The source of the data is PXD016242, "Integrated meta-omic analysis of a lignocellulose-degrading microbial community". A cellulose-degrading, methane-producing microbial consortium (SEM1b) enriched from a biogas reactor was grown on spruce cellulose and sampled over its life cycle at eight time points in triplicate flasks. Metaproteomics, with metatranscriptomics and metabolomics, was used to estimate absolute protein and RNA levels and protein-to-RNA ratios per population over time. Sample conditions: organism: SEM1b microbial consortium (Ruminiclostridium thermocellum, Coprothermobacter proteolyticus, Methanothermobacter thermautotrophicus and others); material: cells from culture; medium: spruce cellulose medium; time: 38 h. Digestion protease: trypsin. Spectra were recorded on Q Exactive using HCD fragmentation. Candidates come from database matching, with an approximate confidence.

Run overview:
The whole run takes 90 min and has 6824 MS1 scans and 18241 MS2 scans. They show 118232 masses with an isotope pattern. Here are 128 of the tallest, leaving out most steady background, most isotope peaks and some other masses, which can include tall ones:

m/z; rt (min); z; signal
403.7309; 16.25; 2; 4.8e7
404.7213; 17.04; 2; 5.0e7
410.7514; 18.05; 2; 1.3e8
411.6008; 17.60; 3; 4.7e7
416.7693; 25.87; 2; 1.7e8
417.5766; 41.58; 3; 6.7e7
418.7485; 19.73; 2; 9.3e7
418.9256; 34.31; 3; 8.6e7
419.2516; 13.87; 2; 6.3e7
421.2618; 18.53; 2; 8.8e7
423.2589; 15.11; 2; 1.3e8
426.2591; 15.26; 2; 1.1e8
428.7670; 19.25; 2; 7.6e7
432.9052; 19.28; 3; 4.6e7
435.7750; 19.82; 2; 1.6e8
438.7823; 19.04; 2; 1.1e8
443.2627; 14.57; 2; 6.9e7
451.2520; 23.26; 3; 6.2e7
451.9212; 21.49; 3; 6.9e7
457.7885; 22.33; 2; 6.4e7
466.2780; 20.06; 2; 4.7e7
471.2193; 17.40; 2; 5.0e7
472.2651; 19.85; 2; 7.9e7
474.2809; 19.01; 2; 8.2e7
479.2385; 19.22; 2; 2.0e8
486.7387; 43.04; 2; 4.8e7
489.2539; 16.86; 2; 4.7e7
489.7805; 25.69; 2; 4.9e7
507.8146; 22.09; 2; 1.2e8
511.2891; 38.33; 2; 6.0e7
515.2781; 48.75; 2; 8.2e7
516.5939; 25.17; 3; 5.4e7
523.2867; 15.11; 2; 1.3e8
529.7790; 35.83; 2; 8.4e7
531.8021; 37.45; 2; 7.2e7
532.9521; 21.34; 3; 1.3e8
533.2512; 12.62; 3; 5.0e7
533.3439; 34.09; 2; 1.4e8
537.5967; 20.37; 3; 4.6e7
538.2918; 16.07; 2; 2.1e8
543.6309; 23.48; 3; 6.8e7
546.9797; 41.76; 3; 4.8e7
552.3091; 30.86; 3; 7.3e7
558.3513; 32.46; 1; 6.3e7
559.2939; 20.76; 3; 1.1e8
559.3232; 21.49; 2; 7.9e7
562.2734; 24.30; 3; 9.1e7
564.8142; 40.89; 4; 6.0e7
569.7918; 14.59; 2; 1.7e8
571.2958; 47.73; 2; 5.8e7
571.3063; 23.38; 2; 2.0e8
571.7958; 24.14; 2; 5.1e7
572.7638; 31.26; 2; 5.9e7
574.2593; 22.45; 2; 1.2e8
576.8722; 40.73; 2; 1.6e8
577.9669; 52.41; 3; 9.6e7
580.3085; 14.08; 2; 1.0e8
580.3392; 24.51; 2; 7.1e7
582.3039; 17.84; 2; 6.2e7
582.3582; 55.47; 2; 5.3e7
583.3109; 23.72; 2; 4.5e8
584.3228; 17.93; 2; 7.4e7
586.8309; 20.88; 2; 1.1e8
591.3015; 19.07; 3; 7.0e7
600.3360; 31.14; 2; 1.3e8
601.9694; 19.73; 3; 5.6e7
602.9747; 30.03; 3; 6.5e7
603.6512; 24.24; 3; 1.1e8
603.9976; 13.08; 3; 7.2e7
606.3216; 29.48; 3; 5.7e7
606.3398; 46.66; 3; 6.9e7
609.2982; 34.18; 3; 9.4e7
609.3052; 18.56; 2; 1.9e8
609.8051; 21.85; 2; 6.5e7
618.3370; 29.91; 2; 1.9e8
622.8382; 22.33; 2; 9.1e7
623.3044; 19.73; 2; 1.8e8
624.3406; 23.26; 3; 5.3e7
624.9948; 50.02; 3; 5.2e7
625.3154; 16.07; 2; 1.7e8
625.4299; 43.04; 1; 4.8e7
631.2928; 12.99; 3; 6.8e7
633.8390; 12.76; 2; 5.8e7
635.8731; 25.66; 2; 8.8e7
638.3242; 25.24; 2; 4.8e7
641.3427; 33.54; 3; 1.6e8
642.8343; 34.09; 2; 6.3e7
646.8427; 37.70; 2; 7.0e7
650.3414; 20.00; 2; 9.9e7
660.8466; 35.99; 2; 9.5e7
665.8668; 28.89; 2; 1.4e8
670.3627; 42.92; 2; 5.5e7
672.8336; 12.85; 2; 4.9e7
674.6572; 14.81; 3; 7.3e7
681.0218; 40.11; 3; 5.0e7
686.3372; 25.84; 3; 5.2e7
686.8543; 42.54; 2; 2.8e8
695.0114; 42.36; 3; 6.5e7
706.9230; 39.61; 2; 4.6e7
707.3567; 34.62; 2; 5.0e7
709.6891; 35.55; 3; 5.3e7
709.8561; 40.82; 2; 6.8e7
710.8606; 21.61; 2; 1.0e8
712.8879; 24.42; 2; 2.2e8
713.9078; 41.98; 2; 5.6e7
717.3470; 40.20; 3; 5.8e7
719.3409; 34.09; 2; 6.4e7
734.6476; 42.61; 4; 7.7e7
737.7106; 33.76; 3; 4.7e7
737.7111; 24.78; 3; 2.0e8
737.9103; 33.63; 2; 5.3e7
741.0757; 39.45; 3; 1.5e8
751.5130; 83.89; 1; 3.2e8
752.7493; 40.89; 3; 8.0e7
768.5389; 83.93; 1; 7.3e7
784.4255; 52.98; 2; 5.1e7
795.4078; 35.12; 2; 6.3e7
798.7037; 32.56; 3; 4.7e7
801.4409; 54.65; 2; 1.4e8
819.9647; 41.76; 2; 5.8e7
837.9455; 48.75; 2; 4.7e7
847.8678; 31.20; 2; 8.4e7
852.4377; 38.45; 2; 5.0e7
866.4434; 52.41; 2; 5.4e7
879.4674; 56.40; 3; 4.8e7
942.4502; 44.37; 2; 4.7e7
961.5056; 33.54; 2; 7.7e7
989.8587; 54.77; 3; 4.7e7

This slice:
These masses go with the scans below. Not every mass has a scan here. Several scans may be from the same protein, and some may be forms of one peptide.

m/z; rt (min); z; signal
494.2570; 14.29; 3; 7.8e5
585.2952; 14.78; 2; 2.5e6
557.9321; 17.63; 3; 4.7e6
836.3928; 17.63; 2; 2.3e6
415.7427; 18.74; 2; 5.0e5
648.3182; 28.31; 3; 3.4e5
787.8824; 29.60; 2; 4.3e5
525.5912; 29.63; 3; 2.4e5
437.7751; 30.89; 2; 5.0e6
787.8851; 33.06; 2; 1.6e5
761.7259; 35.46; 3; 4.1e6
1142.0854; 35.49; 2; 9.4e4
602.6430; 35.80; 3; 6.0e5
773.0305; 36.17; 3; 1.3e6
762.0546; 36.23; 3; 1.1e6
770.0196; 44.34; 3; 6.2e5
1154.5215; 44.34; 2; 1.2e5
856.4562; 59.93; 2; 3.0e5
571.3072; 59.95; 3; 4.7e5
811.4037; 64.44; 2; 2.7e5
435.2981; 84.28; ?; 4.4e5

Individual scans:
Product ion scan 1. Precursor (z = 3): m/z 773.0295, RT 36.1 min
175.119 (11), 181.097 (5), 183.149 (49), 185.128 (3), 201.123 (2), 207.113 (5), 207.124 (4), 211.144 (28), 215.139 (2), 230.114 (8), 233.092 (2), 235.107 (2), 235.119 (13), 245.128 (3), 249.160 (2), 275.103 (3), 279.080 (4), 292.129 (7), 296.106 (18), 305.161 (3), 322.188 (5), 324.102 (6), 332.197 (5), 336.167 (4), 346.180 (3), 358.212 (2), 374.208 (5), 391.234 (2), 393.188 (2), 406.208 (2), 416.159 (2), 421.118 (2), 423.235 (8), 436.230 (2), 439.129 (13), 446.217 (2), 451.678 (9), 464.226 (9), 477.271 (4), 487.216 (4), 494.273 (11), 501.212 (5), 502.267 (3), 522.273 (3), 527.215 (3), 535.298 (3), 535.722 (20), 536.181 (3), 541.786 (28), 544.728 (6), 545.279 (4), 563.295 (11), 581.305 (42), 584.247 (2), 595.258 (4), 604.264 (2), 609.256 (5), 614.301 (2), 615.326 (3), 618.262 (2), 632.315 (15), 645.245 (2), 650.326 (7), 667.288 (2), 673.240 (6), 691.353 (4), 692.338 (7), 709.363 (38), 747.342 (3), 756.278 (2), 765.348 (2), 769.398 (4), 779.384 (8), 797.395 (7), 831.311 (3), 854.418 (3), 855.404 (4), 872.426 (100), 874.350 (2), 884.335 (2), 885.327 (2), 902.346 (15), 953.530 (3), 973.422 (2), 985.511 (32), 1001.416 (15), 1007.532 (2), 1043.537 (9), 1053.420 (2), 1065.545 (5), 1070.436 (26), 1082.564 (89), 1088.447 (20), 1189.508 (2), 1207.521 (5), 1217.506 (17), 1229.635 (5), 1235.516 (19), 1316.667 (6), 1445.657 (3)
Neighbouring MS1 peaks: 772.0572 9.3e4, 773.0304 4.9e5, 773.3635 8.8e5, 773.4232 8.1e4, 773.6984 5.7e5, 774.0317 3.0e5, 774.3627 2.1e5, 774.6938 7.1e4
Annotated peaks: 175.119 (y1+); 183.149 (PI-CO internal); 207.113 (SF-CO internal); 207.124 (PH-CO internal); 211.144 (PI internal); 230.114 (TGA internal); 235.107 (SF internal); 235.119 (PH internal); 245.128 (FP internal); 292.129 (YQ internal); 296.106 (a2+); 305.161 (y2-NH3+); 322.188 (y2+); 324.102 (b2+); 336.167 (PHT internal); 346.180 (y6-H2O++); 358.212 (FPI internal); 374.208 (PIY internal); 393.188 (PHTG internal); 406.208 (y3-NH3+); 416.159 (b7++); 421.118 (b3-H2O+); 423.235 (y3+); 439.129 (b3+); 451.678 (b8++); 464.226 (PHTGA internal); 494.273 (y4+); 501.212 (b9++); 502.267 (PIYQ internal); 535.722 (b10-H2O++); 536.181 (b4+); 541.786 (y9++); 544.728 (b10++); 563.295 (y5-H2O+); 581.305 (y5+); 609.256 (b11-H2O++); 618.262 (b11++); 645.245 (a5+); 650.326 (y11-NH3++); 673.240 (b5+); 691.353 (y6-H2O+); 692.338 (y6-NH3+); 709.363 (y6+); 756.278 (b6-H2O+); 831.311 (b7+); 854.418 (y7-H2O+); 855.404 (y7-NH3+); 872.426 (y7+); 874.350 (a8+); 884.335 (b8-H2O+); 902.346 (b8+); 973.422 (a9+); 985.511 (y8+); 1001.416 (b9+); 1065.545 (y9-NH3+); 1070.436 (b10-H2O+); 1082.564 (y9+); 1088.447 (b10+); 1207.521 (a11+); 1217.506 (b11-H2O+); 1229.635 (y10+); 1235.516 (b11+); 1316.667 (y11+); 1445.657 (b13+)
Top candidate: C(cam)YDPHTGAVSFPIYQSATFR
Reliability: firm
From: Cys/Met metabolism pyridoxal-phosphate-dependent protein (Cthe_2799, A3DJ69, Acetivibrio thermocellus)

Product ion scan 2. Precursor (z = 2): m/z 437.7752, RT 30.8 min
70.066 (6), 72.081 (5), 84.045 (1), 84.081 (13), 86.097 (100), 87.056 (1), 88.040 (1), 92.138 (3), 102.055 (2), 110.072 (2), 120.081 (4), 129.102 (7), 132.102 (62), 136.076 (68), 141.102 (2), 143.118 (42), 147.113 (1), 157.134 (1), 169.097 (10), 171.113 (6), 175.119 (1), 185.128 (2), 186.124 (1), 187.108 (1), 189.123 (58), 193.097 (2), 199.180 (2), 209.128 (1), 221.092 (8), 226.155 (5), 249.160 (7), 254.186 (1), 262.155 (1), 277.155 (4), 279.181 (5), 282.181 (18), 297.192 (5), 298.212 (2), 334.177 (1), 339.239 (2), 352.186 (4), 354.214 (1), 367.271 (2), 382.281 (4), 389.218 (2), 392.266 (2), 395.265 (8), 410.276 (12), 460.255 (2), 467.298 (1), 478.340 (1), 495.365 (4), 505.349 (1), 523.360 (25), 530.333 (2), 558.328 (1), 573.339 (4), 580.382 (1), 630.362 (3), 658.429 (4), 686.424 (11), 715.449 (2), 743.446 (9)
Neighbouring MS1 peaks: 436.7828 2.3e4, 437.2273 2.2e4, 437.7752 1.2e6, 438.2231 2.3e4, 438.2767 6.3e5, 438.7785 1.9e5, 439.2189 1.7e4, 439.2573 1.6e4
Annotated peaks: no ion series assigned
Top candidate: unknown

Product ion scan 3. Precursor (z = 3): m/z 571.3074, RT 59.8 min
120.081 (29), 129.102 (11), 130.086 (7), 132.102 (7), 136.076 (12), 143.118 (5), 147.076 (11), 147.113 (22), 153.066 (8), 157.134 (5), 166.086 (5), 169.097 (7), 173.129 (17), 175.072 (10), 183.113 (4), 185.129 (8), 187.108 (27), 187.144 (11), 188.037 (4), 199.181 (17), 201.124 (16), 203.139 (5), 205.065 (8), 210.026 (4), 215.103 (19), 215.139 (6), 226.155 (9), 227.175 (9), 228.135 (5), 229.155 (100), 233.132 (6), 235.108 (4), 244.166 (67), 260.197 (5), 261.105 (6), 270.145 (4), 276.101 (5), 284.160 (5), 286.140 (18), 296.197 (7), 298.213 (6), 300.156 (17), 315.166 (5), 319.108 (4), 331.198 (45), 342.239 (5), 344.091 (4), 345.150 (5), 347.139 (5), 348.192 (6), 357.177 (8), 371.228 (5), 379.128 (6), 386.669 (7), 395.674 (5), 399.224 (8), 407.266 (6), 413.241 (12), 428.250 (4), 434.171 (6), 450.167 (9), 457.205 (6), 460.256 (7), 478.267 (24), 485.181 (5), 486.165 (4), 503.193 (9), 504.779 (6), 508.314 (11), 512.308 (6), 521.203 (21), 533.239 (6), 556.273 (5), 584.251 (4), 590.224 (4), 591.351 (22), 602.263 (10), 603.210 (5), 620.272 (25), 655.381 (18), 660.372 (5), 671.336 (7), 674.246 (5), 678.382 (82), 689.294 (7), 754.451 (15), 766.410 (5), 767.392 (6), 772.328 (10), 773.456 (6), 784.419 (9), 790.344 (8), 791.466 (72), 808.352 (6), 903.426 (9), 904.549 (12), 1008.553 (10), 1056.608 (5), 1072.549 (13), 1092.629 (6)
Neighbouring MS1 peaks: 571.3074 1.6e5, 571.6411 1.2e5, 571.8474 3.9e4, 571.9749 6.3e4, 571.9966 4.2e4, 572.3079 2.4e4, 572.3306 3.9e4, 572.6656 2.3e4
Annotated peaks: 120.081 (imm F); 129.102 (y1-H2O+); 130.086 (y1-NH3+); 147.076 (a2+); 147.113 (y1+); 169.097 (VS-H2O internal); 173.129 (LS-CO internal); 175.072 (b2+); 183.113 (LS-H2O internal); 187.108 (VS internal); 187.144 (TI-CO internal); 199.181 (IL-CO internal); 201.124 (LS internal); 205.065 (GM(ox) internal); 215.139 (TI internal); 226.155 (y2-H2O+); 227.175 (IL internal); 235.108 (FS internal); 244.166 (y2+); 276.101 (GM(ox)A internal); 331.198 (y3+); 347.139 (GM(ox)AA internal); 348.192 (SLF internal); 379.128 (b4+); 450.167 (b5+); 457.205 (b6-CH4SO+); 460.256 (y4-H2O+); 478.267 (y4+); 503.193 (b6-H2O+); 521.203 (b6+); 556.273 (b7-CH4SO+); 591.351 (y5+); 602.263 (b7-H2O+); 620.272 (b7+); 660.372 (y6-H2O+); 678.382 (y6+); 689.294 (b8-H2O+); 773.456 (y7-H2O+); 790.344 (b9-H2O+); 791.466 (y7+); 808.352 (b9+); 903.426 (b10-H2O+); 904.549 (y8+); 1092.629 (y10+)
Top candidate: SSGM(ox)AAVSTILSLFSPK
Reliability: firm
From: Cys/Met metabolism pyridoxal-phosphate-dependent protein (Cthe_2799, A3DJ69, Acetivibrio thermocellus)

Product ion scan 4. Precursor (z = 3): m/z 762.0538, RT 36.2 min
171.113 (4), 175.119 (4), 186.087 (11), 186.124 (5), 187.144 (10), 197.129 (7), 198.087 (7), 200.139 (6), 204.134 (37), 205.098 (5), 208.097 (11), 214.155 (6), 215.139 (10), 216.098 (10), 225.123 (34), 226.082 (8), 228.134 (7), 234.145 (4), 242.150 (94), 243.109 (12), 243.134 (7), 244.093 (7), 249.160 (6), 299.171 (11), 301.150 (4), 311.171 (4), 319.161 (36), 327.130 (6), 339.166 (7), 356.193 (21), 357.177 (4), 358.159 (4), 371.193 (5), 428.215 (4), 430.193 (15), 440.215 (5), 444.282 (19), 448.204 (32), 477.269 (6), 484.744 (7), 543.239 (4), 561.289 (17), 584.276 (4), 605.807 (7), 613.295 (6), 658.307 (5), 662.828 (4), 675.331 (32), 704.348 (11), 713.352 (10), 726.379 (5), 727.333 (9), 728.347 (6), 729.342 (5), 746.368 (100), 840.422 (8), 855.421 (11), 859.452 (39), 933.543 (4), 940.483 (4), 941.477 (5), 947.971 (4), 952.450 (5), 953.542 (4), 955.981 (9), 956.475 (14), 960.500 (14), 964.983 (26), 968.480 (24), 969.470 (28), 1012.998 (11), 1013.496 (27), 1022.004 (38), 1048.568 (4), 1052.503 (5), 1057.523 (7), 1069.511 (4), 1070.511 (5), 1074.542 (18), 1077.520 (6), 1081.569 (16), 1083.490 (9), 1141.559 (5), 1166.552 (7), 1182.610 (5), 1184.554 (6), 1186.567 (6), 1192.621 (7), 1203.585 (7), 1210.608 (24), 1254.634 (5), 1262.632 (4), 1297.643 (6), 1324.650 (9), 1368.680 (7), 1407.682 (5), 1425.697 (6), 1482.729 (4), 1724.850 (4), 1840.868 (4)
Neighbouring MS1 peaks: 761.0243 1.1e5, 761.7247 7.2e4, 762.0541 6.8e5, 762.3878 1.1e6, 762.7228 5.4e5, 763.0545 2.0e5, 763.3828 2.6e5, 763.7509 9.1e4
Annotated peaks: 186.087 (AN internal); 186.124 (y2-H2O+); 187.144 (TI-CO internal); 197.129 (TI-H2O internal); 198.087 (NT-H2O internal); 200.139 (NI-CO internal); 204.134 (y2+); 214.155 (a2+); 215.139 (TI internal); 216.098 (NT internal); 225.123 (b2-NH3+); 226.082 (EN-H2O internal); 228.134 (NI internal); 242.150 (b2+); 243.109 (QN internal); 243.134 (EL internal); 244.093 (EN internal); 299.171 (IAN internal); 301.150 (y3-H2O+); 319.161 (y3+); 339.166 (b3-NH3+); 356.193 (b3+); 357.177 (LEN internal); 358.159 (IEN(deam) internal); 428.215 (ANIE internal); 430.193 (y4-H2O+); 448.204 (y4+); 484.744 (b8++); 561.289 (y5+); 605.807 (b10++); 613.295 (PTREE internal); 658.307 (y6-NH3+); 662.828 (b11++); 675.331 (y6+); 704.348 (b12-H2O++); 713.352 (b12++); 726.379 (PTREEL internal); 729.342 (y7-NH3+); 746.368 (y7+); 859.452 (y8+); 940.483 (a8+); 955.981 (y17-H2O++); 956.475 (y17-NH3++); 960.500 (y9+); 964.983 (y17++); 968.480 (b8+); 1012.998 (y18-H2O++); 1013.496 (y18-NH3++); 1022.004 (y18++); 1057.523 (y10-NH3+); 1074.542 (y10+); 1077.520 (y19-NH3++); 1081.569 (b9+); 1182.610 (a10+); 1186.567 (y11-NH3+); 1203.585 (y11+); 1210.608 (b10+); 1324.650 (b11+); 1407.682 (b12-H2O+); 1425.697 (b12+)
Top candidate: LQNPTREELENTIANIEN(deam)GK
Reliability: firm
From: Cys/Met metabolism pyridoxal-phosphate-dependent protein (Cthe_2799, A3DJ69, Acetivibrio thermocellus)

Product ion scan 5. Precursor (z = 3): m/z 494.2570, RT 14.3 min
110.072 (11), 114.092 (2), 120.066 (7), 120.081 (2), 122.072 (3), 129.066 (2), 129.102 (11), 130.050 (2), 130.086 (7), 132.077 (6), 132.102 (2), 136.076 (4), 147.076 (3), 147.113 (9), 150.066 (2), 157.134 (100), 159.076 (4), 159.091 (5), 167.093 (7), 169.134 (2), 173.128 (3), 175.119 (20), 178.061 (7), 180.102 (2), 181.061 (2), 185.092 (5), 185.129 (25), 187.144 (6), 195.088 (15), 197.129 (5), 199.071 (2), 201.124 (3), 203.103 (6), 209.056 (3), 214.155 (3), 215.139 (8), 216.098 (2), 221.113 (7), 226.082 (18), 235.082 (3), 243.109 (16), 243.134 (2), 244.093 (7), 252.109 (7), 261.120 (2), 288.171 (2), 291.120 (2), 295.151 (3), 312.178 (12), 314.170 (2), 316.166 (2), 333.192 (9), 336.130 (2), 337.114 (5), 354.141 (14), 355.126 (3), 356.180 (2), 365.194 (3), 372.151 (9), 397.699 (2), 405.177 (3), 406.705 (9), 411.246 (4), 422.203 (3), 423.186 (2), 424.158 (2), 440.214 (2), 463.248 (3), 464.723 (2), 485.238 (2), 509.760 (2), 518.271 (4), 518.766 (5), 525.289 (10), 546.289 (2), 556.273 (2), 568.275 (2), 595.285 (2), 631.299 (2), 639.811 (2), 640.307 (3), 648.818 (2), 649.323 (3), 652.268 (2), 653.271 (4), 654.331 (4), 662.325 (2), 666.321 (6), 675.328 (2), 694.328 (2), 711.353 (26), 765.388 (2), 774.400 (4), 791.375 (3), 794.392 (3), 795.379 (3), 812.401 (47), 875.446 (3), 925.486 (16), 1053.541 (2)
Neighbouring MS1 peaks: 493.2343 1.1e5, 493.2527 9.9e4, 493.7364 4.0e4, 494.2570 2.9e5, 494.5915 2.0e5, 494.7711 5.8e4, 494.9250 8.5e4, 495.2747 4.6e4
Annotated peaks: no ion series assigned
Top candidate: no reliable match

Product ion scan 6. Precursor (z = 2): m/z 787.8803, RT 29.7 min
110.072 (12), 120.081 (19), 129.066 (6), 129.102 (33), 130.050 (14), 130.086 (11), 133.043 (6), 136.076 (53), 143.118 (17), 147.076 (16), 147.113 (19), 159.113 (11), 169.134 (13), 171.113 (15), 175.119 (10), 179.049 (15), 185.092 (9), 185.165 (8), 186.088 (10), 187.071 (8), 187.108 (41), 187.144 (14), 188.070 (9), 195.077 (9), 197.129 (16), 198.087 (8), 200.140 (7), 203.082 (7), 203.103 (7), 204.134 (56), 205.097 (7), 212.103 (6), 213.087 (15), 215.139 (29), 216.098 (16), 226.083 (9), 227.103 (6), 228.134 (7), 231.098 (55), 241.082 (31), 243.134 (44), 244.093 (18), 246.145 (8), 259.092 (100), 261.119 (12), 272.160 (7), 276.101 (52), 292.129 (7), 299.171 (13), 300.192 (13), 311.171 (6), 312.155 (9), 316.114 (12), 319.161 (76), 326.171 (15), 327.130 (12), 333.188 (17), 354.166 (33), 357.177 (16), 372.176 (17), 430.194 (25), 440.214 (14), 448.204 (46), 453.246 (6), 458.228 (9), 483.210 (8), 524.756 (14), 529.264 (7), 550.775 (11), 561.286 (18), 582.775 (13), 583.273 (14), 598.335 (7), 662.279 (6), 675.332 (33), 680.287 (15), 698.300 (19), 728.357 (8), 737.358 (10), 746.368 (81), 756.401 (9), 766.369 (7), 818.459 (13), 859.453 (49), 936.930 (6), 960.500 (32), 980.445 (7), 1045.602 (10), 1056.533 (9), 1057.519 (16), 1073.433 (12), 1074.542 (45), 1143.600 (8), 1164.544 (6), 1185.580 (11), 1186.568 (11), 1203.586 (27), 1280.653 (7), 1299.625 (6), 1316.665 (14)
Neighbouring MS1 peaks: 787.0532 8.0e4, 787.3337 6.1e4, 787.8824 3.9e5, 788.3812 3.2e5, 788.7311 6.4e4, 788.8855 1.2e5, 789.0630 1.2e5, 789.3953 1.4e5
Relative to scan 4, this peptide measures about 709.39 Da lighter. Recurring here: scan 4's y4+, y5+, y6+, y7+, y8+, y9+, y10+ and y11+. Shifted by that mass: scan 4's b8+ to 259.092 (b2+ here), b9+ to 372.176 (b3+ here).
Annotated peaks: 129.102 (y1-H2O+); 130.086 (y1-NH3+); 147.113 (y1+); 186.088 (AN internal); 187.108 (y2-NH3+); 187.144 (TI-CO internal); 197.129 (TI-H2O internal); 198.087 (NT-H2O internal); 200.140 (NI-CO internal); 204.134 (y2+); 215.139 (TI internal); 216.098 (NT internal); 226.083 (EN-H2O internal); 228.134 (NI internal); 231.098 (a2+); 241.082 (b2-H2O+); 243.134 (EL internal); 244.093 (EN internal); 259.092 (b2+); 299.171 (IAN internal); 319.161 (y3+); 354.166 (b3-H2O+); 357.177 (LEN internal); 372.176 (b3+); 430.194 (y4-H2O+); 448.204 (y4+); 458.228 (LENT internal); 483.210 (b4-H2O+); 529.264 (y10-NH3++); 561.286 (y5+); 675.332 (y6+); 698.300 (b6-H2O+); 728.357 (y7-H2O+); 746.368 (y7+); 859.453 (y8+); 960.500 (y9+); 1056.533 (y10-H2O+); 1057.519 (y10-NH3+); 1074.542 (y10+); 1185.580 (y11-H2O+); 1186.568 (y11-NH3+); 1203.586 (y11+); 1316.665 (y12+)
Top candidate: EELENTIANIEN(deam)GK
Reliability: firm
From: Cys/Met metabolism pyridoxal-phosphate-dependent protein (Cthe_2799, A3DJ69, Acetivibrio thermocellus)

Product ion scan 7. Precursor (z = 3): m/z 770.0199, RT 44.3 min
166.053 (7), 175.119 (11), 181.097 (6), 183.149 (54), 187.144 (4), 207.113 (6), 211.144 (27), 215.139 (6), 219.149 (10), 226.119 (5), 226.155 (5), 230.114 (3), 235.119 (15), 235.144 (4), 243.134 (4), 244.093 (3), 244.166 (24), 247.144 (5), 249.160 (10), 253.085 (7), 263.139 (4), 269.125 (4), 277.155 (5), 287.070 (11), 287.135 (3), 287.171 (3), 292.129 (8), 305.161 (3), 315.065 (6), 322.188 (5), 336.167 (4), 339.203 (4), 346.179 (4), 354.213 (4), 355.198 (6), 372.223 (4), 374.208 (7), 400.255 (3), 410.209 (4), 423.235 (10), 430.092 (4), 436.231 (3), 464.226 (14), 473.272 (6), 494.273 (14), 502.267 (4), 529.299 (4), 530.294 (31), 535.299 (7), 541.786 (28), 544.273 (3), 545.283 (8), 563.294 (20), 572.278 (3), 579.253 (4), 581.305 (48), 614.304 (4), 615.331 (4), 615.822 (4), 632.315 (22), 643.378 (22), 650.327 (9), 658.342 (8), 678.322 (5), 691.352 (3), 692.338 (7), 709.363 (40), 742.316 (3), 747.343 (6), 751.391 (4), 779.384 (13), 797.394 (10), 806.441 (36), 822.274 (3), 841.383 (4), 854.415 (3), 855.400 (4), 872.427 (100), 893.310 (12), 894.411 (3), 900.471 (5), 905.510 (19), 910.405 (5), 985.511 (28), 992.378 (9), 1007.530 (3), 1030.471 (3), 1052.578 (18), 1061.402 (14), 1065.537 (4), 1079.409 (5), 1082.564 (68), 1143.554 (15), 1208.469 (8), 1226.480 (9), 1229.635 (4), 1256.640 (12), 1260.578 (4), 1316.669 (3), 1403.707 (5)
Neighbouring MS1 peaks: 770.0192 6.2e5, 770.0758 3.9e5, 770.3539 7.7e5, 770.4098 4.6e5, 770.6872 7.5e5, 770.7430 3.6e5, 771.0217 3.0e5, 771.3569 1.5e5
Against scan 1, this peptide measures about 9.03 Da lighter. Shared peaks include that scan's y5+, y6+, y7+, y8+, y9+, y9++, y10+ and y11+. Moved by the same mass: that scan's b2+ to 315.065, b3+ to 430.092, b7+ to 822.274, b8+ to 893.310, b9+ to 992.378.
Annotated peaks: 175.119 (y1+); 183.149 (PI-CO internal); 211.144 (PI internal); 230.114 (TGA internal); 235.119 (PH internal); 249.160 (IY-CO internal); 269.125 (QSA-H2O internal); 277.155 (IY internal); 287.070 (a2+); 287.135 (QSA internal); 292.129 (YQ internal); 305.161 (y2-NH3+); 315.065 (b2+); 322.188 (y2+); 336.167 (PHT internal); 346.179 (y6-H2O++); 374.208 (PIY internal); 423.235 (y3+); 430.092 (b3+); 464.226 (PHTGA internal); 494.273 (y4+); 502.267 (PIYQ internal); 541.786 (y9++); 563.294 (y5-H2O+); 581.305 (y5+); 650.327 (y11-NH3++); 691.352 (y6-H2O+); 692.338 (y6-NH3+); 709.363 (y6+); 822.274 (b7+); 854.415 (y7-H2O+); 855.400 (y7-NH3+); 872.427 (y7+); 893.310 (b8+); 985.511 (y8+); 992.378 (b9+); 1061.402 (b10-H2O+); 1065.537 (y9-NH3+); 1079.409 (b10+); 1082.564 (y9+); 1208.469 (b11-H2O+); 1226.480 (b11+); 1229.635 (y10+); 1316.669 (y11+)
Top candidate: C(triox)YDPHTGAVSFPIYQSATFR
Reliability: good
From: Cys/Met metabolism pyridoxal-phosphate-dependent protein (Cthe_2799, A3DJ69, Acetivibrio thermocellus)

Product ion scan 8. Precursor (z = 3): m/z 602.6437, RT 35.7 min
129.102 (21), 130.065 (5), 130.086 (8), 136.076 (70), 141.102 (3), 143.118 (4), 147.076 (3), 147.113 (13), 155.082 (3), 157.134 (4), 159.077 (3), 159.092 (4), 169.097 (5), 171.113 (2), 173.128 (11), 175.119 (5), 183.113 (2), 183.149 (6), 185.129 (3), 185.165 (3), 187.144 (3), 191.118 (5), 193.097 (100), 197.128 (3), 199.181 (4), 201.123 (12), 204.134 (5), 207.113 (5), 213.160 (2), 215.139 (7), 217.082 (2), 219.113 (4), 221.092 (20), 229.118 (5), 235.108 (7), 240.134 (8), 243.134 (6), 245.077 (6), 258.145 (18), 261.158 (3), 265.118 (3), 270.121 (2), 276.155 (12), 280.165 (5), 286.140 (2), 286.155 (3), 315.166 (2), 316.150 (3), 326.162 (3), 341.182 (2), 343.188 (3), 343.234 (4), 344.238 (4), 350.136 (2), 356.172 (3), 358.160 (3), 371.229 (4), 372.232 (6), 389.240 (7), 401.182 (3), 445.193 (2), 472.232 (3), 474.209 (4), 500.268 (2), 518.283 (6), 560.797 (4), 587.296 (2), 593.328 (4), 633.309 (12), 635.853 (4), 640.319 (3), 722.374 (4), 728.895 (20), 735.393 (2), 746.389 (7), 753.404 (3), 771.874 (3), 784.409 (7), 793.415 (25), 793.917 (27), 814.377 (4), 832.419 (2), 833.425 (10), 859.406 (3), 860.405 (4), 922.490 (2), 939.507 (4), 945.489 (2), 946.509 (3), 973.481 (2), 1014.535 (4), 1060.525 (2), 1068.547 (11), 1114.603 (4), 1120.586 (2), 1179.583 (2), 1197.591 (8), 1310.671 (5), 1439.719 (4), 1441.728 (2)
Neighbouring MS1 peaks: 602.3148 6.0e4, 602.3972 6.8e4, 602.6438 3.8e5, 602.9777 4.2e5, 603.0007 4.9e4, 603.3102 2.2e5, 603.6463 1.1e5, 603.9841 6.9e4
Annotated peaks: 129.102 (y1-H2O+); 130.086 (y1-NH3+); 136.076 (imm Y); 141.102 (PA-CO internal); 147.113 (y1+); 157.134 (AL-CO internal); 159.092 (imm W); 169.097 (PA internal); 173.128 (LS-CO internal); 183.113 (LS-H2O internal); 185.129 (AL internal); 193.097 (a2+); 201.123 (LS internal); 215.139 (EI-CO internal); 217.082 (DE-CO internal); 221.092 (b2+); 229.118 (ID internal); 243.134 (EI internal); 245.077 (DE internal); 258.145 (y2-H2O+); 276.155 (y2+); 316.150 (SID internal); 343.188 (WR internal); 350.136 (b3+); 358.160 (IDE internal); 371.229 (y3-H2O+); 389.240 (y3+); 445.193 (SIDE internal); 472.232 (EWR internal); 500.268 (y4-H2O+); 518.283 (y4+); 633.309 (y5+); 635.853 (y11++); 728.895 (y12++); 746.389 (y6+); 784.409 (y13-H2O++); 793.415 (y13++); 793.917 (y13++ 13C); 833.425 (y7+); 860.405 (b7+); 945.489 (a8+); 946.509 (y8+); 973.481 (b8+); 1060.525 (b9+); 1114.603 (y10+)
Top candidate: GYEWRPALSIDEIEK
Reliability: firm
From: Aluminum resistance family protein (Cthe_0794, A3DDK0, Acetivibrio thermocellus)

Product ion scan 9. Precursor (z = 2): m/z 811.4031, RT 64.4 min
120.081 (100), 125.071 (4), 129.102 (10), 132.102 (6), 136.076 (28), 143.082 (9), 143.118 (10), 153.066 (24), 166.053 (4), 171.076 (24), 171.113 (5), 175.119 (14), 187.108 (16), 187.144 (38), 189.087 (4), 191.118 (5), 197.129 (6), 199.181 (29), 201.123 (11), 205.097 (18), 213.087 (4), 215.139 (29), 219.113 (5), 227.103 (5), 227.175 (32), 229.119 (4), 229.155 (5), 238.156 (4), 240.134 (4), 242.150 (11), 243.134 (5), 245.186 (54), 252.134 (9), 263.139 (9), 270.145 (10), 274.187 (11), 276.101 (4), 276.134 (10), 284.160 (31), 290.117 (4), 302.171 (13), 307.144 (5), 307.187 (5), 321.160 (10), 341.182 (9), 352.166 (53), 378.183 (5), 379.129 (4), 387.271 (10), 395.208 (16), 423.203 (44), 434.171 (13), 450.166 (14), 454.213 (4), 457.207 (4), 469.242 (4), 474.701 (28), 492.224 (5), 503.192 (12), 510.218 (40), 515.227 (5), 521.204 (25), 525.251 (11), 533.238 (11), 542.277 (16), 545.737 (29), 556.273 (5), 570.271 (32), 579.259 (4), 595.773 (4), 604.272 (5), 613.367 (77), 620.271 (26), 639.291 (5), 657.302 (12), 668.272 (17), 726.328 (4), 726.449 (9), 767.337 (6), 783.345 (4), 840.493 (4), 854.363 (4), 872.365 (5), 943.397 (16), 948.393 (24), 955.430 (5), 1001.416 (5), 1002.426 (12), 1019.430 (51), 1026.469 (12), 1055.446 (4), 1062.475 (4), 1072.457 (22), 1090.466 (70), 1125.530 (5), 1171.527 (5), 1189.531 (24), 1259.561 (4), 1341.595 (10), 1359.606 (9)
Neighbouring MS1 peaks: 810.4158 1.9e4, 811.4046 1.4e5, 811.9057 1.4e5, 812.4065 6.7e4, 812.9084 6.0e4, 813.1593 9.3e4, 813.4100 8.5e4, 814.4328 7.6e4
Annotated peaks: 120.081 (imm F); 132.102 (y1+); 205.097 (b2+); 227.175 (y2-H2O+); 242.150 (AAV internal); 245.186 (y2+); 276.101 (GM(ox)A internal); 276.134 (GFA internal); 284.160 (STI-H2O internal); 290.117 (M(ox)AA internal); 302.171 (STI internal); 352.166 (b3+); 379.129 (SSGM(ox) internal); 395.208 (a4+); 423.203 (b4+); 542.277 (a5+); 570.271 (b5+); 639.291 (b6-H2O+); 657.302 (b6+); 726.328 (b7-H2O+); 783.345 (b8-H2O+); 948.393 (b9+); 955.430 (b10-CH4SO+); 1001.416 (b10-H2O+); 1019.430 (b10+); 1026.469 (b11-CH4SO+); 1062.475 (a11+); 1072.457 (b11-H2O+); 1090.466 (b11+); 1125.530 (b12-CH4SO+); 1171.527 (b12-H2O+); 1189.531 (b12+); 1359.606 (b14-H2O+)
Top candidate: FGFAFSSGM(ox)AAVSTIL
Reliability: firm
From: Cys/Met metabolism pyridoxal-phosphate-dependent protein (Cthe_2799, A3DJ69, Acetivibrio thermocellus)

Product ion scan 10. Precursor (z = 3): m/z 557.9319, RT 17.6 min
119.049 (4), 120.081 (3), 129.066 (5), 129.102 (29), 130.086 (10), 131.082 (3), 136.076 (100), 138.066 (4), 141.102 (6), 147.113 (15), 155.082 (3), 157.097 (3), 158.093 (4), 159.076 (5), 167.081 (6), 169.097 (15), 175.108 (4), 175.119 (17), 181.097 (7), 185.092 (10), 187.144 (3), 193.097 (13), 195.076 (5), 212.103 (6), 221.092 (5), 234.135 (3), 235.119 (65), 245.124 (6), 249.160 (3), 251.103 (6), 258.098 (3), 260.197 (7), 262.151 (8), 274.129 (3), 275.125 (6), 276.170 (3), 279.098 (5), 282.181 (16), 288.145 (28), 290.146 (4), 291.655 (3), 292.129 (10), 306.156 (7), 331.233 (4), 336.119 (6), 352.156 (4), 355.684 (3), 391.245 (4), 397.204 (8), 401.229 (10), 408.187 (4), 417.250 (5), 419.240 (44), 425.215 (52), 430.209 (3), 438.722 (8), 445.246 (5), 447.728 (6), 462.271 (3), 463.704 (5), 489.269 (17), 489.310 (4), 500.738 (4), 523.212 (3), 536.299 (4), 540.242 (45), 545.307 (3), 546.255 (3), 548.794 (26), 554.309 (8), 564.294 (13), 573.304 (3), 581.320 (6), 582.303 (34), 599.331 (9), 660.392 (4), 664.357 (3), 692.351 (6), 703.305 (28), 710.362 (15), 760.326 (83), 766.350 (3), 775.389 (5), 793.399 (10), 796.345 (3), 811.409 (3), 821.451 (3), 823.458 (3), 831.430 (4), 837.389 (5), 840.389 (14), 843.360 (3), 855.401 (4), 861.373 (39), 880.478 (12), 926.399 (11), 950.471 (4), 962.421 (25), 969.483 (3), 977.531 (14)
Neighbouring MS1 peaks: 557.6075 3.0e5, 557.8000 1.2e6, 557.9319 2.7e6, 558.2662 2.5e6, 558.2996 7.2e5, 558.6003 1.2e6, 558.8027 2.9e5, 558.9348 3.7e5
Annotated peaks: 131.082 (TG-CO internal); 136.076 (imm Y); 141.102 (PA-CO internal); 158.093 (y1-NH3+); 159.076 (TG internal); 169.097 (PA internal); 175.119 (y1+); 193.097 (GY-CO internal); 221.092 (GY internal); 235.119 (b2+); 245.124 (y2-NH3+); 251.103 (YS internal); 262.151 (y2+); 279.098 (YD internal); 282.181 (PAL internal); 288.145 (b3-H2O+); 291.655 (b5++); 292.129 (YQ internal); 306.156 (b3+); 336.119 (GYD internal); 352.156 (y5++); 355.684 (b6++); 391.245 (a4+); 397.204 (b7-H2O++); 401.229 (b4-H2O+); 408.187 (y3-NH3+); 419.240 (b4+); 425.215 (y3+); 445.246 (PALY internal); 447.728 (b8-H2O++); 523.212 (y4-NH3+); 540.242 (y4+); 554.309 (a5+); 564.294 (b5-H2O+); 573.304 (PALYQ internal); 582.303 (b5+); 692.351 (b6-H2O+); 703.305 (y5+); 710.362 (b6+); 760.326 (y6+); 793.399 (b7-H2O+); 811.409 (b7+); 843.360 (y7-H2O+); 861.373 (y7+); 962.421 (y8+); 969.483 (b9+)
Top candidate: HPALYQTTGYDYSR
Reliability: firm
From: Cys/Met metabolism pyridoxal-phosphate-dependent protein (Cthe_2799, A3DJ69, Acetivibrio thermocellus)

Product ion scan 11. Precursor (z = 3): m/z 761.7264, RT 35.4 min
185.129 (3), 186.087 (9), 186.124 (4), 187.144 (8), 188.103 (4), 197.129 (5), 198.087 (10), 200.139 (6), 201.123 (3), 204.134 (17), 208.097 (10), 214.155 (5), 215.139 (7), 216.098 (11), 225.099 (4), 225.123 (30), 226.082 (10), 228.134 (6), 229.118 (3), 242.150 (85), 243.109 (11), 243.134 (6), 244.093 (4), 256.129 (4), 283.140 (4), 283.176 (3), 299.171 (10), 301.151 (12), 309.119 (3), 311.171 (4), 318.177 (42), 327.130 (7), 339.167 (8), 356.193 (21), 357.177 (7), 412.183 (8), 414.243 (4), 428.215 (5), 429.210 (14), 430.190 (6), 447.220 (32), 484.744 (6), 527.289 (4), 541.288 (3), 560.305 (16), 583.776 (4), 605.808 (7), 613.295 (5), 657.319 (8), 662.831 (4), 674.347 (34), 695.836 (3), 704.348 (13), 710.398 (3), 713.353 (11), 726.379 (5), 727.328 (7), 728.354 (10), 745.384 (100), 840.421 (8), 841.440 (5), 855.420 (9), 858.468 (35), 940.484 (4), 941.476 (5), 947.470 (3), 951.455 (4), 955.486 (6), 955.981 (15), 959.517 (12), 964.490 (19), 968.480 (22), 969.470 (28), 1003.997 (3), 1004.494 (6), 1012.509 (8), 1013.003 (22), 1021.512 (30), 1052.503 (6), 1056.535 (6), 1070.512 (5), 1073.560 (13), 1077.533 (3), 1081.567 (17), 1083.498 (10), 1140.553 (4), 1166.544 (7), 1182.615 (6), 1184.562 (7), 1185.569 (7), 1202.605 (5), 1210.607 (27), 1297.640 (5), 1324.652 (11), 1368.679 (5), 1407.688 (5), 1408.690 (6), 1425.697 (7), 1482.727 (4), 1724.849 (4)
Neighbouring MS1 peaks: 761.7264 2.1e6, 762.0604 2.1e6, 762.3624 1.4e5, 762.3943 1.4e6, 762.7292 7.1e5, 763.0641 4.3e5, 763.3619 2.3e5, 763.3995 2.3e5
Compared with scan 4, the neutral mass is about 0.98 Da lighter. Recurring here: scan 4's b9+, b10+, b10++, b11+, b11++, b12+, b12++ and y2+. Moved by the same mass: scan 4's y3+ to 318.177, y4+ to 447.220, y5+ to 560.305, y6+ to 674.347, y7+ to 745.384.
Annotated peaks: 185.129 (IA internal); 186.087 (AN internal); 186.124 (y2-H2O+); 187.144 (TI-CO internal); 188.103 (NT-CO internal); 197.129 (TI-H2O internal); 198.087 (NT-H2O internal); 200.139 (NI-CO internal); 204.134 (y2+); 214.155 (a2+); 215.139 (TI internal); 216.098 (NT internal); 225.123 (b2-NH3+); 226.082 (EN-H2O internal); 228.134 (NI internal); 242.150 (b2+); 243.109 (QN internal); 243.134 (EL internal); 244.093 (EN internal); 299.171 (IAN internal); 301.151 (y3-NH3+); 318.177 (y3+); 339.167 (b3-NH3+); 356.193 (b3+); 357.177 (LEN internal); 428.215 (ANIE internal); 429.210 (y4-H2O+); 430.190 (y4-NH3+); 447.220 (y4+); 484.744 (b8++); 541.288 (b9++); 560.305 (y5+); 605.808 (b10++); 613.295 (PTREE internal); 657.319 (y6-NH3+); 662.831 (b11++); 674.347 (y6+); 704.348 (b12-H2O++); 710.398 (b6+); 713.353 (b12++); 726.379 (PTREEL internal); 728.354 (y7-NH3+); 745.384 (y7+); 841.440 (y8-NH3+); 858.468 (y8+); 940.484 (a8+); 951.455 (b8-NH3+); 955.486 (y17-H2O++); 955.981 (y17-NH3++); 959.517 (y9+); 964.490 (y17++); 968.480 (b8+); 1012.509 (y18-H2O++); 1013.003 (y18-NH3++); 1021.512 (y18++); 1056.535 (y10-NH3+); 1073.560 (y10+); 1081.567 (b9+); 1182.615 (a10+); 1185.569 (y11-NH3+); 1202.605 (y11+); 1210.607 (b10+); 1324.652 (b11+); 1407.688 (b12-H2O+); 1408.690 (b12-H2O+ 13C); 1425.697 (b12+)
Top candidate: LQNPTREELENTIANIENGK
Reliability: firm
From: Cys/Met metabolism pyridoxal-phosphate-dependent protein (Cthe_2799, A3DJ69, Acetivibrio thermocellus)

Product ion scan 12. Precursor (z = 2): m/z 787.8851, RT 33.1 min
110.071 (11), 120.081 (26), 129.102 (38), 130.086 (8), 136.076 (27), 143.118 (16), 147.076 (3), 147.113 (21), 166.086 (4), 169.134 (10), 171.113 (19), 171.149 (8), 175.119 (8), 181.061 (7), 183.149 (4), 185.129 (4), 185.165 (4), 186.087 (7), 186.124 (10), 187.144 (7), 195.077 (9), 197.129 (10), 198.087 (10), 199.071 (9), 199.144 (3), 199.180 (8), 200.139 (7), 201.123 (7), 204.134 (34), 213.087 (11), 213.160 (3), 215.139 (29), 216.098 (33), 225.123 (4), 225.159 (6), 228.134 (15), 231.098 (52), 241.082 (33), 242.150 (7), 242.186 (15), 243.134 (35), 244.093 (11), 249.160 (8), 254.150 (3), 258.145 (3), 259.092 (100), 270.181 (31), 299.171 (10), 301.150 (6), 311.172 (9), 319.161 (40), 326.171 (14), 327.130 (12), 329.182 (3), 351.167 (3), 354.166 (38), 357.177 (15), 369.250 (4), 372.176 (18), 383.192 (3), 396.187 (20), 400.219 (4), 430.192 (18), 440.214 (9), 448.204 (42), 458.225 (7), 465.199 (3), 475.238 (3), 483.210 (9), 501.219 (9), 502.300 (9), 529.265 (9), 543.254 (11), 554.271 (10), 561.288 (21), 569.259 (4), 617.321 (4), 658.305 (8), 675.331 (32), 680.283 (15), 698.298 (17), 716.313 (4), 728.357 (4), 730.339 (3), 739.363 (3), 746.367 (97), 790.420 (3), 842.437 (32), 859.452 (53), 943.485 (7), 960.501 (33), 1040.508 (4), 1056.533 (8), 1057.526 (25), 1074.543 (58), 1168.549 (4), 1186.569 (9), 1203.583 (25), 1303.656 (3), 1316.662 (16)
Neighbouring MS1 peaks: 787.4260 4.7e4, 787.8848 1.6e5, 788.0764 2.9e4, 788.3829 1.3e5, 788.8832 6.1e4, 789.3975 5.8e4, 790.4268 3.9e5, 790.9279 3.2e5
Same precursor as scan 6, but 3 min later. Recurring here: scan 6's y5+, y6+, y7+, y8+, y9+, y10+, y11+ and y12+.
Annotated peaks: 129.102 (y1-H2O+); 130.086 (y1-NH3+); 147.113 (y1+); 185.129 (IA internal); 186.087 (AN internal); 186.124 (y2-H2O+); 187.144 (TI-CO internal); 197.129 (TI-H2O internal); 198.087 (NT-H2O internal); 200.139 (NI-CO internal); 204.134 (y2+); 215.139 (TI internal); 216.098 (NT internal); 225.123 (EL-H2O internal); 228.134 (NI internal); 231.098 (a2+); 241.082 (b2-H2O+); 243.134 (EL internal); 244.093 (EN internal); 259.092 (b2+); 299.171 (IAN internal); 301.150 (y3-H2O+); 311.172 (NTI-H2O internal); 319.161 (y3+); 329.182 (NTI internal); 354.166 (b3-H2O+); 357.177 (LEN internal); 372.176 (b3+); 400.219 (NTIA internal); 430.192 (y4-H2O+); 448.204 (y4+); 458.225 (LENT internal); 483.210 (b4-H2O+); 501.219 (b4+); 529.265 (y10-NH3++); 561.288 (y5+); 658.305 (y6-NH3+); 675.331 (y6+); 698.298 (b6-H2O+); 716.313 (b6+); 728.357 (y7-H2O+); 746.367 (y7+); 859.452 (y8+); 960.501 (y9+); 1056.533 (y10-H2O+); 1074.543 (y10+); 1186.569 (y11-NH3+); 1203.583 (y11+); 1316.662 (y12+)
Top candidate: EELENTIANIEN(deam)GK
Reliability: firm
From: Cys/Met metabolism pyridoxal-phosphate-dependent protein (Cthe_2799, A3DJ69, Acetivibrio thermocellus)

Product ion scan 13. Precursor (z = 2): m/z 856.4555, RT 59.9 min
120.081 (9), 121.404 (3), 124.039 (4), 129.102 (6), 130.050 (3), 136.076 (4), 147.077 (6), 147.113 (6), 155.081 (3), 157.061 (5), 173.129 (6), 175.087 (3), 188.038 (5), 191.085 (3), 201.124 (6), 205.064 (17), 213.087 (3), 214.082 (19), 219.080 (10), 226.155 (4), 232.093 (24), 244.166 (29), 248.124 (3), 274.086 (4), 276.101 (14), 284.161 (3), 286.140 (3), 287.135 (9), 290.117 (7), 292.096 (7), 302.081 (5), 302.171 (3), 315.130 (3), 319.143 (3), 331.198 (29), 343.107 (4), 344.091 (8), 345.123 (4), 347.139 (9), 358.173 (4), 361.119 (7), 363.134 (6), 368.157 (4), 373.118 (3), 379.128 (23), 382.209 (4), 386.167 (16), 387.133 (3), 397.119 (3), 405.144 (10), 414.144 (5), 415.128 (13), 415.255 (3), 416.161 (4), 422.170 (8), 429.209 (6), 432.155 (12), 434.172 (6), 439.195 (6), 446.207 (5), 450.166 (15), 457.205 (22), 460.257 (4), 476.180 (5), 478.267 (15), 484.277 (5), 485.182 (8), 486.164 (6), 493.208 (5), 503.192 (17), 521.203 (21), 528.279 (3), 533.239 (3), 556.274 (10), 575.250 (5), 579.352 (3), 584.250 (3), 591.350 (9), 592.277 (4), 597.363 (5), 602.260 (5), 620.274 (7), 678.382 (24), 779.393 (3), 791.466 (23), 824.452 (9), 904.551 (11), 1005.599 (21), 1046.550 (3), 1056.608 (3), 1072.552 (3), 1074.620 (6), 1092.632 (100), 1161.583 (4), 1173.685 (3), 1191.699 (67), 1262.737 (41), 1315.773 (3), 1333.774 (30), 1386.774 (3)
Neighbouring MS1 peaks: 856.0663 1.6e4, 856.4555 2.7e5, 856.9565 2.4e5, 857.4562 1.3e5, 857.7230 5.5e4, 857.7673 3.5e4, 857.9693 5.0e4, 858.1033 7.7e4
The same neutral mass as scan 3, at another charge and at about the same time. Shared peaks include that scan's y2+, y3+, y4+, y5+, y6+, y7+, y8+ and y10+.
Annotated peaks: 120.081 (imm F); 129.102 (y1-H2O+); 147.077 (a2+); 147.113 (y1+); 157.061 (b2-H2O+); 173.129 (LS-CO internal); 191.085 (M(ox)A-CO internal); 201.124 (LS internal); 205.064 (GM(ox) internal); 214.082 (b3-H2O+); 219.080 (M(ox)A internal); 226.155 (y2-H2O+); 232.093 (b3+); 244.166 (y2+); 274.086 (SGM(ox)-H2O internal); 276.101 (GM(ox)A internal); 284.161 (STI-H2O internal); 290.117 (M(ox)AA internal); 292.096 (SGM(ox) internal); 302.171 (STI internal); 315.130 (b4-CH4SO+); 331.198 (y3+); 347.139 (GM(ox)AA internal); 361.119 (b4-H2O+); 363.134 (SGM(ox)A internal); 379.128 (b4+); 386.167 (b5-CH4SO+); 415.255 (STIL internal); 422.170 (a5+); 432.155 (b5-H2O+); 450.166 (b5+); 457.205 (b6-CH4SO+); 460.257 (y4-H2O+); 478.267 (y4+); 493.208 (a6+); 503.192 (b6-H2O+); 521.203 (b6+); 556.274 (b7-CH4SO+); 591.350 (y5+); 592.277 (a7+); 602.260 (b7-H2O+); 620.274 (b7+); 678.382 (y6+); 791.466 (y7+); 824.452 (parent-CH4SO++); 904.551 (y8+); 1005.599 (y9+); 1074.620 (y10-H2O+); 1092.632 (y10+); 1173.685 (y11-H2O+); 1191.699 (y11+); 1262.737 (y12+); 1315.773 (y13-H2O+); 1333.774 (y13+)
Top candidate: SSGM(ox)AAVSTILSLFSPK
Reliability: firm
From: Cys/Met metabolism pyridoxal-phosphate-dependent protein (Cthe_2799, A3DJ69, Acetivibrio thermocellus)

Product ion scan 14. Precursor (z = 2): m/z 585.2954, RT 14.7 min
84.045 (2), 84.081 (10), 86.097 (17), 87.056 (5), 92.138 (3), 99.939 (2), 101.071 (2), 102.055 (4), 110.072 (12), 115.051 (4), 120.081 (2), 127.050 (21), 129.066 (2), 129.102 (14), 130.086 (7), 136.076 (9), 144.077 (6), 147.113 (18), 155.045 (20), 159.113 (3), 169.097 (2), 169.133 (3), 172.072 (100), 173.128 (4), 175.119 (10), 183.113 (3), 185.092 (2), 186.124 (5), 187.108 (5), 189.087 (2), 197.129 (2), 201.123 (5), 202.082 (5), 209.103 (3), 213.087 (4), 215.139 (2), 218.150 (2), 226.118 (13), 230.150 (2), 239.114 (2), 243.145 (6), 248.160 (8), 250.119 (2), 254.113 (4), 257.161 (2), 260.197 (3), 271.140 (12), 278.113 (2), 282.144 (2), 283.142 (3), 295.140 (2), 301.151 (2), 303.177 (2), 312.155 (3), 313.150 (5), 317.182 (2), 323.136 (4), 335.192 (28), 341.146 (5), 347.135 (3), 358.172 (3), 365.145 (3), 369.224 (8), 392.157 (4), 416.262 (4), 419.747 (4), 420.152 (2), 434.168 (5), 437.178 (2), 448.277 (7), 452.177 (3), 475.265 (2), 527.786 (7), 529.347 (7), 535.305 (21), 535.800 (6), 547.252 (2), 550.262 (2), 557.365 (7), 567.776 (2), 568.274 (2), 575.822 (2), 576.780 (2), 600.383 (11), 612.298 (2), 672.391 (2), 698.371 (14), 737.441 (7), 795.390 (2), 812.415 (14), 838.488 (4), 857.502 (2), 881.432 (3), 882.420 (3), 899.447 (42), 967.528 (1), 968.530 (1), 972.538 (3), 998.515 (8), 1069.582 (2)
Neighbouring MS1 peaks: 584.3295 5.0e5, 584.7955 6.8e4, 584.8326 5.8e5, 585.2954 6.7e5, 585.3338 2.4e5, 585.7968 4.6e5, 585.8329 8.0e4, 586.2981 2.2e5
Annotated peaks: 84.081 (imm K-NH3); 86.097 (imm L/I); 87.056 (imm N); 129.102 (y1-H2O+); 130.086 (y1-NH3+); 136.076 (imm Y); 144.077 (a2+); 147.113 (y1+); 155.045 (b2-NH3+); 159.113 (VS-CO internal); 169.097 (VS-H2O internal); 172.072 (b2+); 173.128 (SI-CO internal); 183.113 (SI-H2O internal); 187.108 (VS internal); 189.087 (ST internal); 201.123 (SI internal); 202.082 (SN internal); 230.150 (y2-H2O+); 243.145 (a3+); 248.160 (y2+); 250.119 (NY-CO internal); 254.113 (b3-NH3+); 271.140 (b3+); 278.113 (NY internal); 283.142 (NVS-H2O internal); 301.151 (NVS internal); 317.182 (y3-H2O+); 335.192 (y3+); 341.146 (b4-NH3+); 347.135 (SNY-H2O internal); 358.172 (b4+); 365.145 (SNY internal); 448.277 (y4+); 452.177 (SNYS internal); 535.305 (y5+); 576.780 (parent-NH3++); 698.371 (y6+); 795.390 (y7-NH3+); 812.415 (y7+); 881.432 (y8-H2O+); 882.420 (y8-NH3+); 899.447 (y8+); 998.515 (y9+)
Top candidate: GNVSNYSISTK
Reliability: firm
From: Cys/Met metabolism pyridoxal-phosphate-dependent protein (Cthe_2799, A3DJ69, Acetivibrio thermocellus)

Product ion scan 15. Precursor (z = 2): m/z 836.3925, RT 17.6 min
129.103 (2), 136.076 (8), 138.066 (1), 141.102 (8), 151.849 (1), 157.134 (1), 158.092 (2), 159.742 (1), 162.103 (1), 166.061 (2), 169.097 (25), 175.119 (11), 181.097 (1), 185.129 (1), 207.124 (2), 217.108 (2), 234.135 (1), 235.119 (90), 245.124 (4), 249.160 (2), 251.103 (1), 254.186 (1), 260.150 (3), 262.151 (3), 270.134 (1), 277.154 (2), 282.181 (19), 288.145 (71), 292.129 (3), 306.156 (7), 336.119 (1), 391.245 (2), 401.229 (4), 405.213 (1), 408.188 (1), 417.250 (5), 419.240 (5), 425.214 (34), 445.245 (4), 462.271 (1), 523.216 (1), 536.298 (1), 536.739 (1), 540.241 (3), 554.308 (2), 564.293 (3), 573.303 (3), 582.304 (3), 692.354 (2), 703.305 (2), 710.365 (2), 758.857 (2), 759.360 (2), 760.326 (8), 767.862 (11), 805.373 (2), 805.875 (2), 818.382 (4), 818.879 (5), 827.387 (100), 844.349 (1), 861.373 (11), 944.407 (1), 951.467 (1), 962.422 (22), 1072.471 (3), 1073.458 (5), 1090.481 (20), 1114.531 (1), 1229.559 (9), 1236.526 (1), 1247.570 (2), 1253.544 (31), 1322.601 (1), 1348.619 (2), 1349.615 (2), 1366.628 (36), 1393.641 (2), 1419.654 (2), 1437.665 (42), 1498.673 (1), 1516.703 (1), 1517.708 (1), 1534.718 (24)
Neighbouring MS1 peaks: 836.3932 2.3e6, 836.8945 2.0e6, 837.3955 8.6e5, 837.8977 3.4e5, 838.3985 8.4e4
The same neutral mass as scan 10, in a different charge state and at about the same time. Shared peaks include that scan's y1+, y2+, y3+, y4+, y5+, y6+, y7+ and y8+.
Annotated peaks: 136.076 (imm Y); 141.102 (PA-CO internal); 157.134 (AL-CO internal); 158.092 (y1-NH3+); 169.097 (PA internal); 175.119 (y1+); 185.129 (AL internal); 207.124 (a2+); 217.108 (b2-H2O+); 235.119 (b2+); 245.124 (y2-NH3+); 249.160 (LY-CO internal); 251.103 (YS internal); 262.151 (y2+); 277.154 (LY internal); 282.181 (PAL internal); 288.145 (b3-H2O+); 292.129 (YQ internal); 306.156 (b3+); 336.119 (GYD internal); 391.245 (a4+); 401.229 (b4-H2O+); 405.213 (LYQ internal); 408.188 (y3-NH3+); 419.240 (b4+); 425.214 (y3+); 445.245 (PALY internal); 523.216 (y4-NH3+); 536.739 (y9-H2O++); 540.241 (y4+); 554.308 (a5+); 564.293 (b5-H2O+); 573.303 (PALYQ internal); 582.304 (b5+); 692.354 (b6-H2O+); 703.305 (y5+); 710.365 (b6+); 758.857 (y13-H2O++); 759.360 (y13-H2O++ 13C); 760.326 (y6+); 767.862 (y13++); 827.387 (parent-H2O++); 844.349 (y7-NH3+); 861.373 (y7+); 944.407 (y8-H2O+); 951.467 (b9-H2O+); 962.422 (y8+); 1072.471 (y9-H2O+); 1073.458 (y9-NH3+); 1090.481 (y9+); 1114.531 (b10-H2O+); 1229.559 (b11-H2O+); 1236.526 (y10-NH3+); 1247.570 (b11+); 1253.544 (y10+); 1348.619 (y11-H2O+); 1349.615 (y11-H2O+ 13C); 1366.628 (y11+); 1419.654 (y12-H2O+); 1437.665 (y12+); 1516.703 (y13-H2O+); 1517.708 (y13-H2O+ 13C); 1534.718 (y13+)
Top candidate: HPALYQTTGYDYSR
Reliability: firm
From: Cys/Met metabolism pyridoxal-phosphate-dependent protein (Cthe_2799, A3DJ69, Acetivibrio thermocellus)

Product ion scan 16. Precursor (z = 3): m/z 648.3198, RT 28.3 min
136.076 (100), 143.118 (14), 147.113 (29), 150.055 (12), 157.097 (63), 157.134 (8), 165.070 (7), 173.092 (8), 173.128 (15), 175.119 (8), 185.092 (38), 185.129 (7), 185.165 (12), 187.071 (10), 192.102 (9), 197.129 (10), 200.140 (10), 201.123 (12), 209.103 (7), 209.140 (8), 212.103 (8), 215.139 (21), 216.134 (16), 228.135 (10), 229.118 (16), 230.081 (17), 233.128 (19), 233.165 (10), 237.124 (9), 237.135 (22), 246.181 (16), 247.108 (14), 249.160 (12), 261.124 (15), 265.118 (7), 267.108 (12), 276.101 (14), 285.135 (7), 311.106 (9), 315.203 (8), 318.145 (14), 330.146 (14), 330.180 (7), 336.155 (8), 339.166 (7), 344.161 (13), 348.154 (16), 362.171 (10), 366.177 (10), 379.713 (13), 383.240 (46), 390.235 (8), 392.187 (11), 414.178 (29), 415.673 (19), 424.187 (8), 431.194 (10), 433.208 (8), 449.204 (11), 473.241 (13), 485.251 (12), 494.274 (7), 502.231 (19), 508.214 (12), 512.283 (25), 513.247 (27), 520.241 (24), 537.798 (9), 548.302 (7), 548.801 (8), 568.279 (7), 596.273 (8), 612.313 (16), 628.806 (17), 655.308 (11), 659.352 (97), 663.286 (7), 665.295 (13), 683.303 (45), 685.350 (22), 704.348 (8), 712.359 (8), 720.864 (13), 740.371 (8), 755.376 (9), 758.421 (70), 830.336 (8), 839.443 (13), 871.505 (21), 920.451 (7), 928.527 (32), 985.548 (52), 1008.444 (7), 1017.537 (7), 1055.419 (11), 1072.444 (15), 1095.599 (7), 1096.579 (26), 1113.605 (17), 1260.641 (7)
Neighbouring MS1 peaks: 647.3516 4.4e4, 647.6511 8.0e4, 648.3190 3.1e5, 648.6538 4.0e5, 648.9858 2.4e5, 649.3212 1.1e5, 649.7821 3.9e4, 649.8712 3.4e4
Annotated peaks: 136.076 (imm Y); 147.113 (y1+); 157.097 (a2+); 173.092 (TA internal); 185.092 (b2+); 209.140 (HV-CO internal); 228.135 (GGL internal); 233.128 (PY-CO internal); 237.124 (YT-CO internal); 237.135 (HV internal); 246.181 (y2+); 247.108 (YT-H2O internal); 261.124 (PY internal); 265.118 (YT internal); 267.108 (EH internal); 276.101 (M(ox)Q internal); 311.106 (YM(ox) internal); 318.145 (YTA-H2O internal); 330.146 (b3-H2O+); 330.180 (y5++); 336.155 (YTA internal); 344.161 (PYT-H2O internal); 348.154 (b3+); 362.171 (PYT internal); 366.177 (EHV internal); 379.713 (y6++); 383.240 (y3+); 414.178 (FEH internal); 431.194 (b4-H2O+); 433.208 (PYTA internal); 449.204 (b4+); 494.274 (y4-H2O+); 502.231 (b5-H2O+); 512.283 (y4+); 513.247 (VFEH internal); 520.241 (b5+); 548.302 (y10-H2O++); 548.801 (y10-H2O++ 13C); 596.273 (PYTAY internal); 655.308 (a6+); 659.352 (y5+); 665.295 (b6-H2O+); 683.303 (b6+); 712.359 (y12++); 758.421 (y6+); 830.336 (b7+); 871.505 (y7+); 928.527 (y8+); 985.548 (y9+); 1008.444 (b10-CH4SO+); 1055.419 (b10-NH3+); 1072.444 (b10+); 1095.599 (y10-H2O+); 1096.579 (y10-NH3+); 1113.605 (y10+); 1260.641 (y11+)
Top candidate: SPYTAYM(ox)QGGLVFEHVK
Reliability: good
Lower-ranked matches: PSYTAYM(ox)QGGLVFEHVK - speculative
The peaks leave doubt about the order of one residue pair.
From: Aluminum resistance family protein (Cthe_0794, A3DDK0, Acetivibrio thermocellus)

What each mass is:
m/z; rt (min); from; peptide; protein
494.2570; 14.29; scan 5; not assigned; -
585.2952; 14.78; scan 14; GNVSNYSISTK; Cys/Met metabolism pyridoxal-phosphate-dependent protein (A3DJ69)
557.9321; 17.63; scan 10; HPALYQTTGYDYSR; Cys/Met metabolism pyridoxal-phosphate-dependent protein (A3DJ69)
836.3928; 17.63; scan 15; HPALYQTTGYDYSR; Cys/Met metabolism pyridoxal-phosphate-dependent protein (A3DJ69)
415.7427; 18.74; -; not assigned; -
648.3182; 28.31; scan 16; SPYTAYM(ox)QGGLVFEHVK; Aluminum resistance family protein (A3DDK0)
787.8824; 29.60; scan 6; EELENTIANIEN(deam)GK; Cys/Met metabolism pyridoxal-phosphate-dependent protein (A3DJ69)
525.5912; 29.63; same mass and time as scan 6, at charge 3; EELENTIANIEN(deam)GK; Cys/Met metabolism pyridoxal-phosphate-dependent protein (A3DJ69)
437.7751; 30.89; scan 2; not assigned; -
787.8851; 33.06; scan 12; EELENTIANIEN(deam)GK; Cys/Met metabolism pyridoxal-phosphate-dependent protein (A3DJ69)
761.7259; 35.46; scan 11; LQNPTREELENTIANIENGK; Cys/Met metabolism pyridoxal-phosphate-dependent protein (A3DJ69)
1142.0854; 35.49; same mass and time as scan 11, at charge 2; LQNPTREELENTIANIENGK; Cys/Met metabolism pyridoxal-phosphate-dependent protein (A3DJ69)
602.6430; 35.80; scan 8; GYEWRPALSIDEIEK; Aluminum resistance family protein (A3DDK0)
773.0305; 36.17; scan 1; C(cam)YDPHTGAVSFPIYQSATFR; Cys/Met metabolism pyridoxal-phosphate-dependent protein (A3DJ69)
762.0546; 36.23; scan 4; LQNPTREELENTIANIEN(deam)GK; Cys/Met metabolism pyridoxal-phosphate-dependent protein (A3DJ69)
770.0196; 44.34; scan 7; C(triox)YDPHTGAVSFPIYQSATFR; Cys/Met metabolism pyridoxal-phosphate-dependent protein (A3DJ69)
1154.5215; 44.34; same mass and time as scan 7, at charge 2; C(triox)YDPHTGAVSFPIYQSATFR; Cys/Met metabolism pyridoxal-phosphate-dependent protein (A3DJ69)
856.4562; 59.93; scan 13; SSGM(ox)AAVSTILSLFSPK; Cys/Met metabolism pyridoxal-phosphate-dependent protein (A3DJ69)
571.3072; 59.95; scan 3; SSGM(ox)AAVSTILSLFSPK; Cys/Met metabolism pyridoxal-phosphate-dependent protein (A3DJ69)
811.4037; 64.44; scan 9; FGFAFSSGM(ox)AAVSTIL; Cys/Met metabolism pyridoxal-phosphate-dependent protein (A3DJ69)
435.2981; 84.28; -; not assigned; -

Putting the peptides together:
- Scans 1, 3, 4, 6, 7, 9, 10, 11, 12, 13, 14 and 15: 7 peptides of Cys/Met metabolism pyridoxal-phosphate-dependent protein (Cthe_2799, A3DJ69, Acetivibrio thermocellus). These scans cover residues 5-15 and 22-97 of its 386 residues.
- Scans 8 and 16: 2 peptides of Aluminum resistance family protein (Cthe_0794, A3DDK0, Acetivibrio thermocellus). These scans cover residues 184-198 and 396-412 of its 430 residues.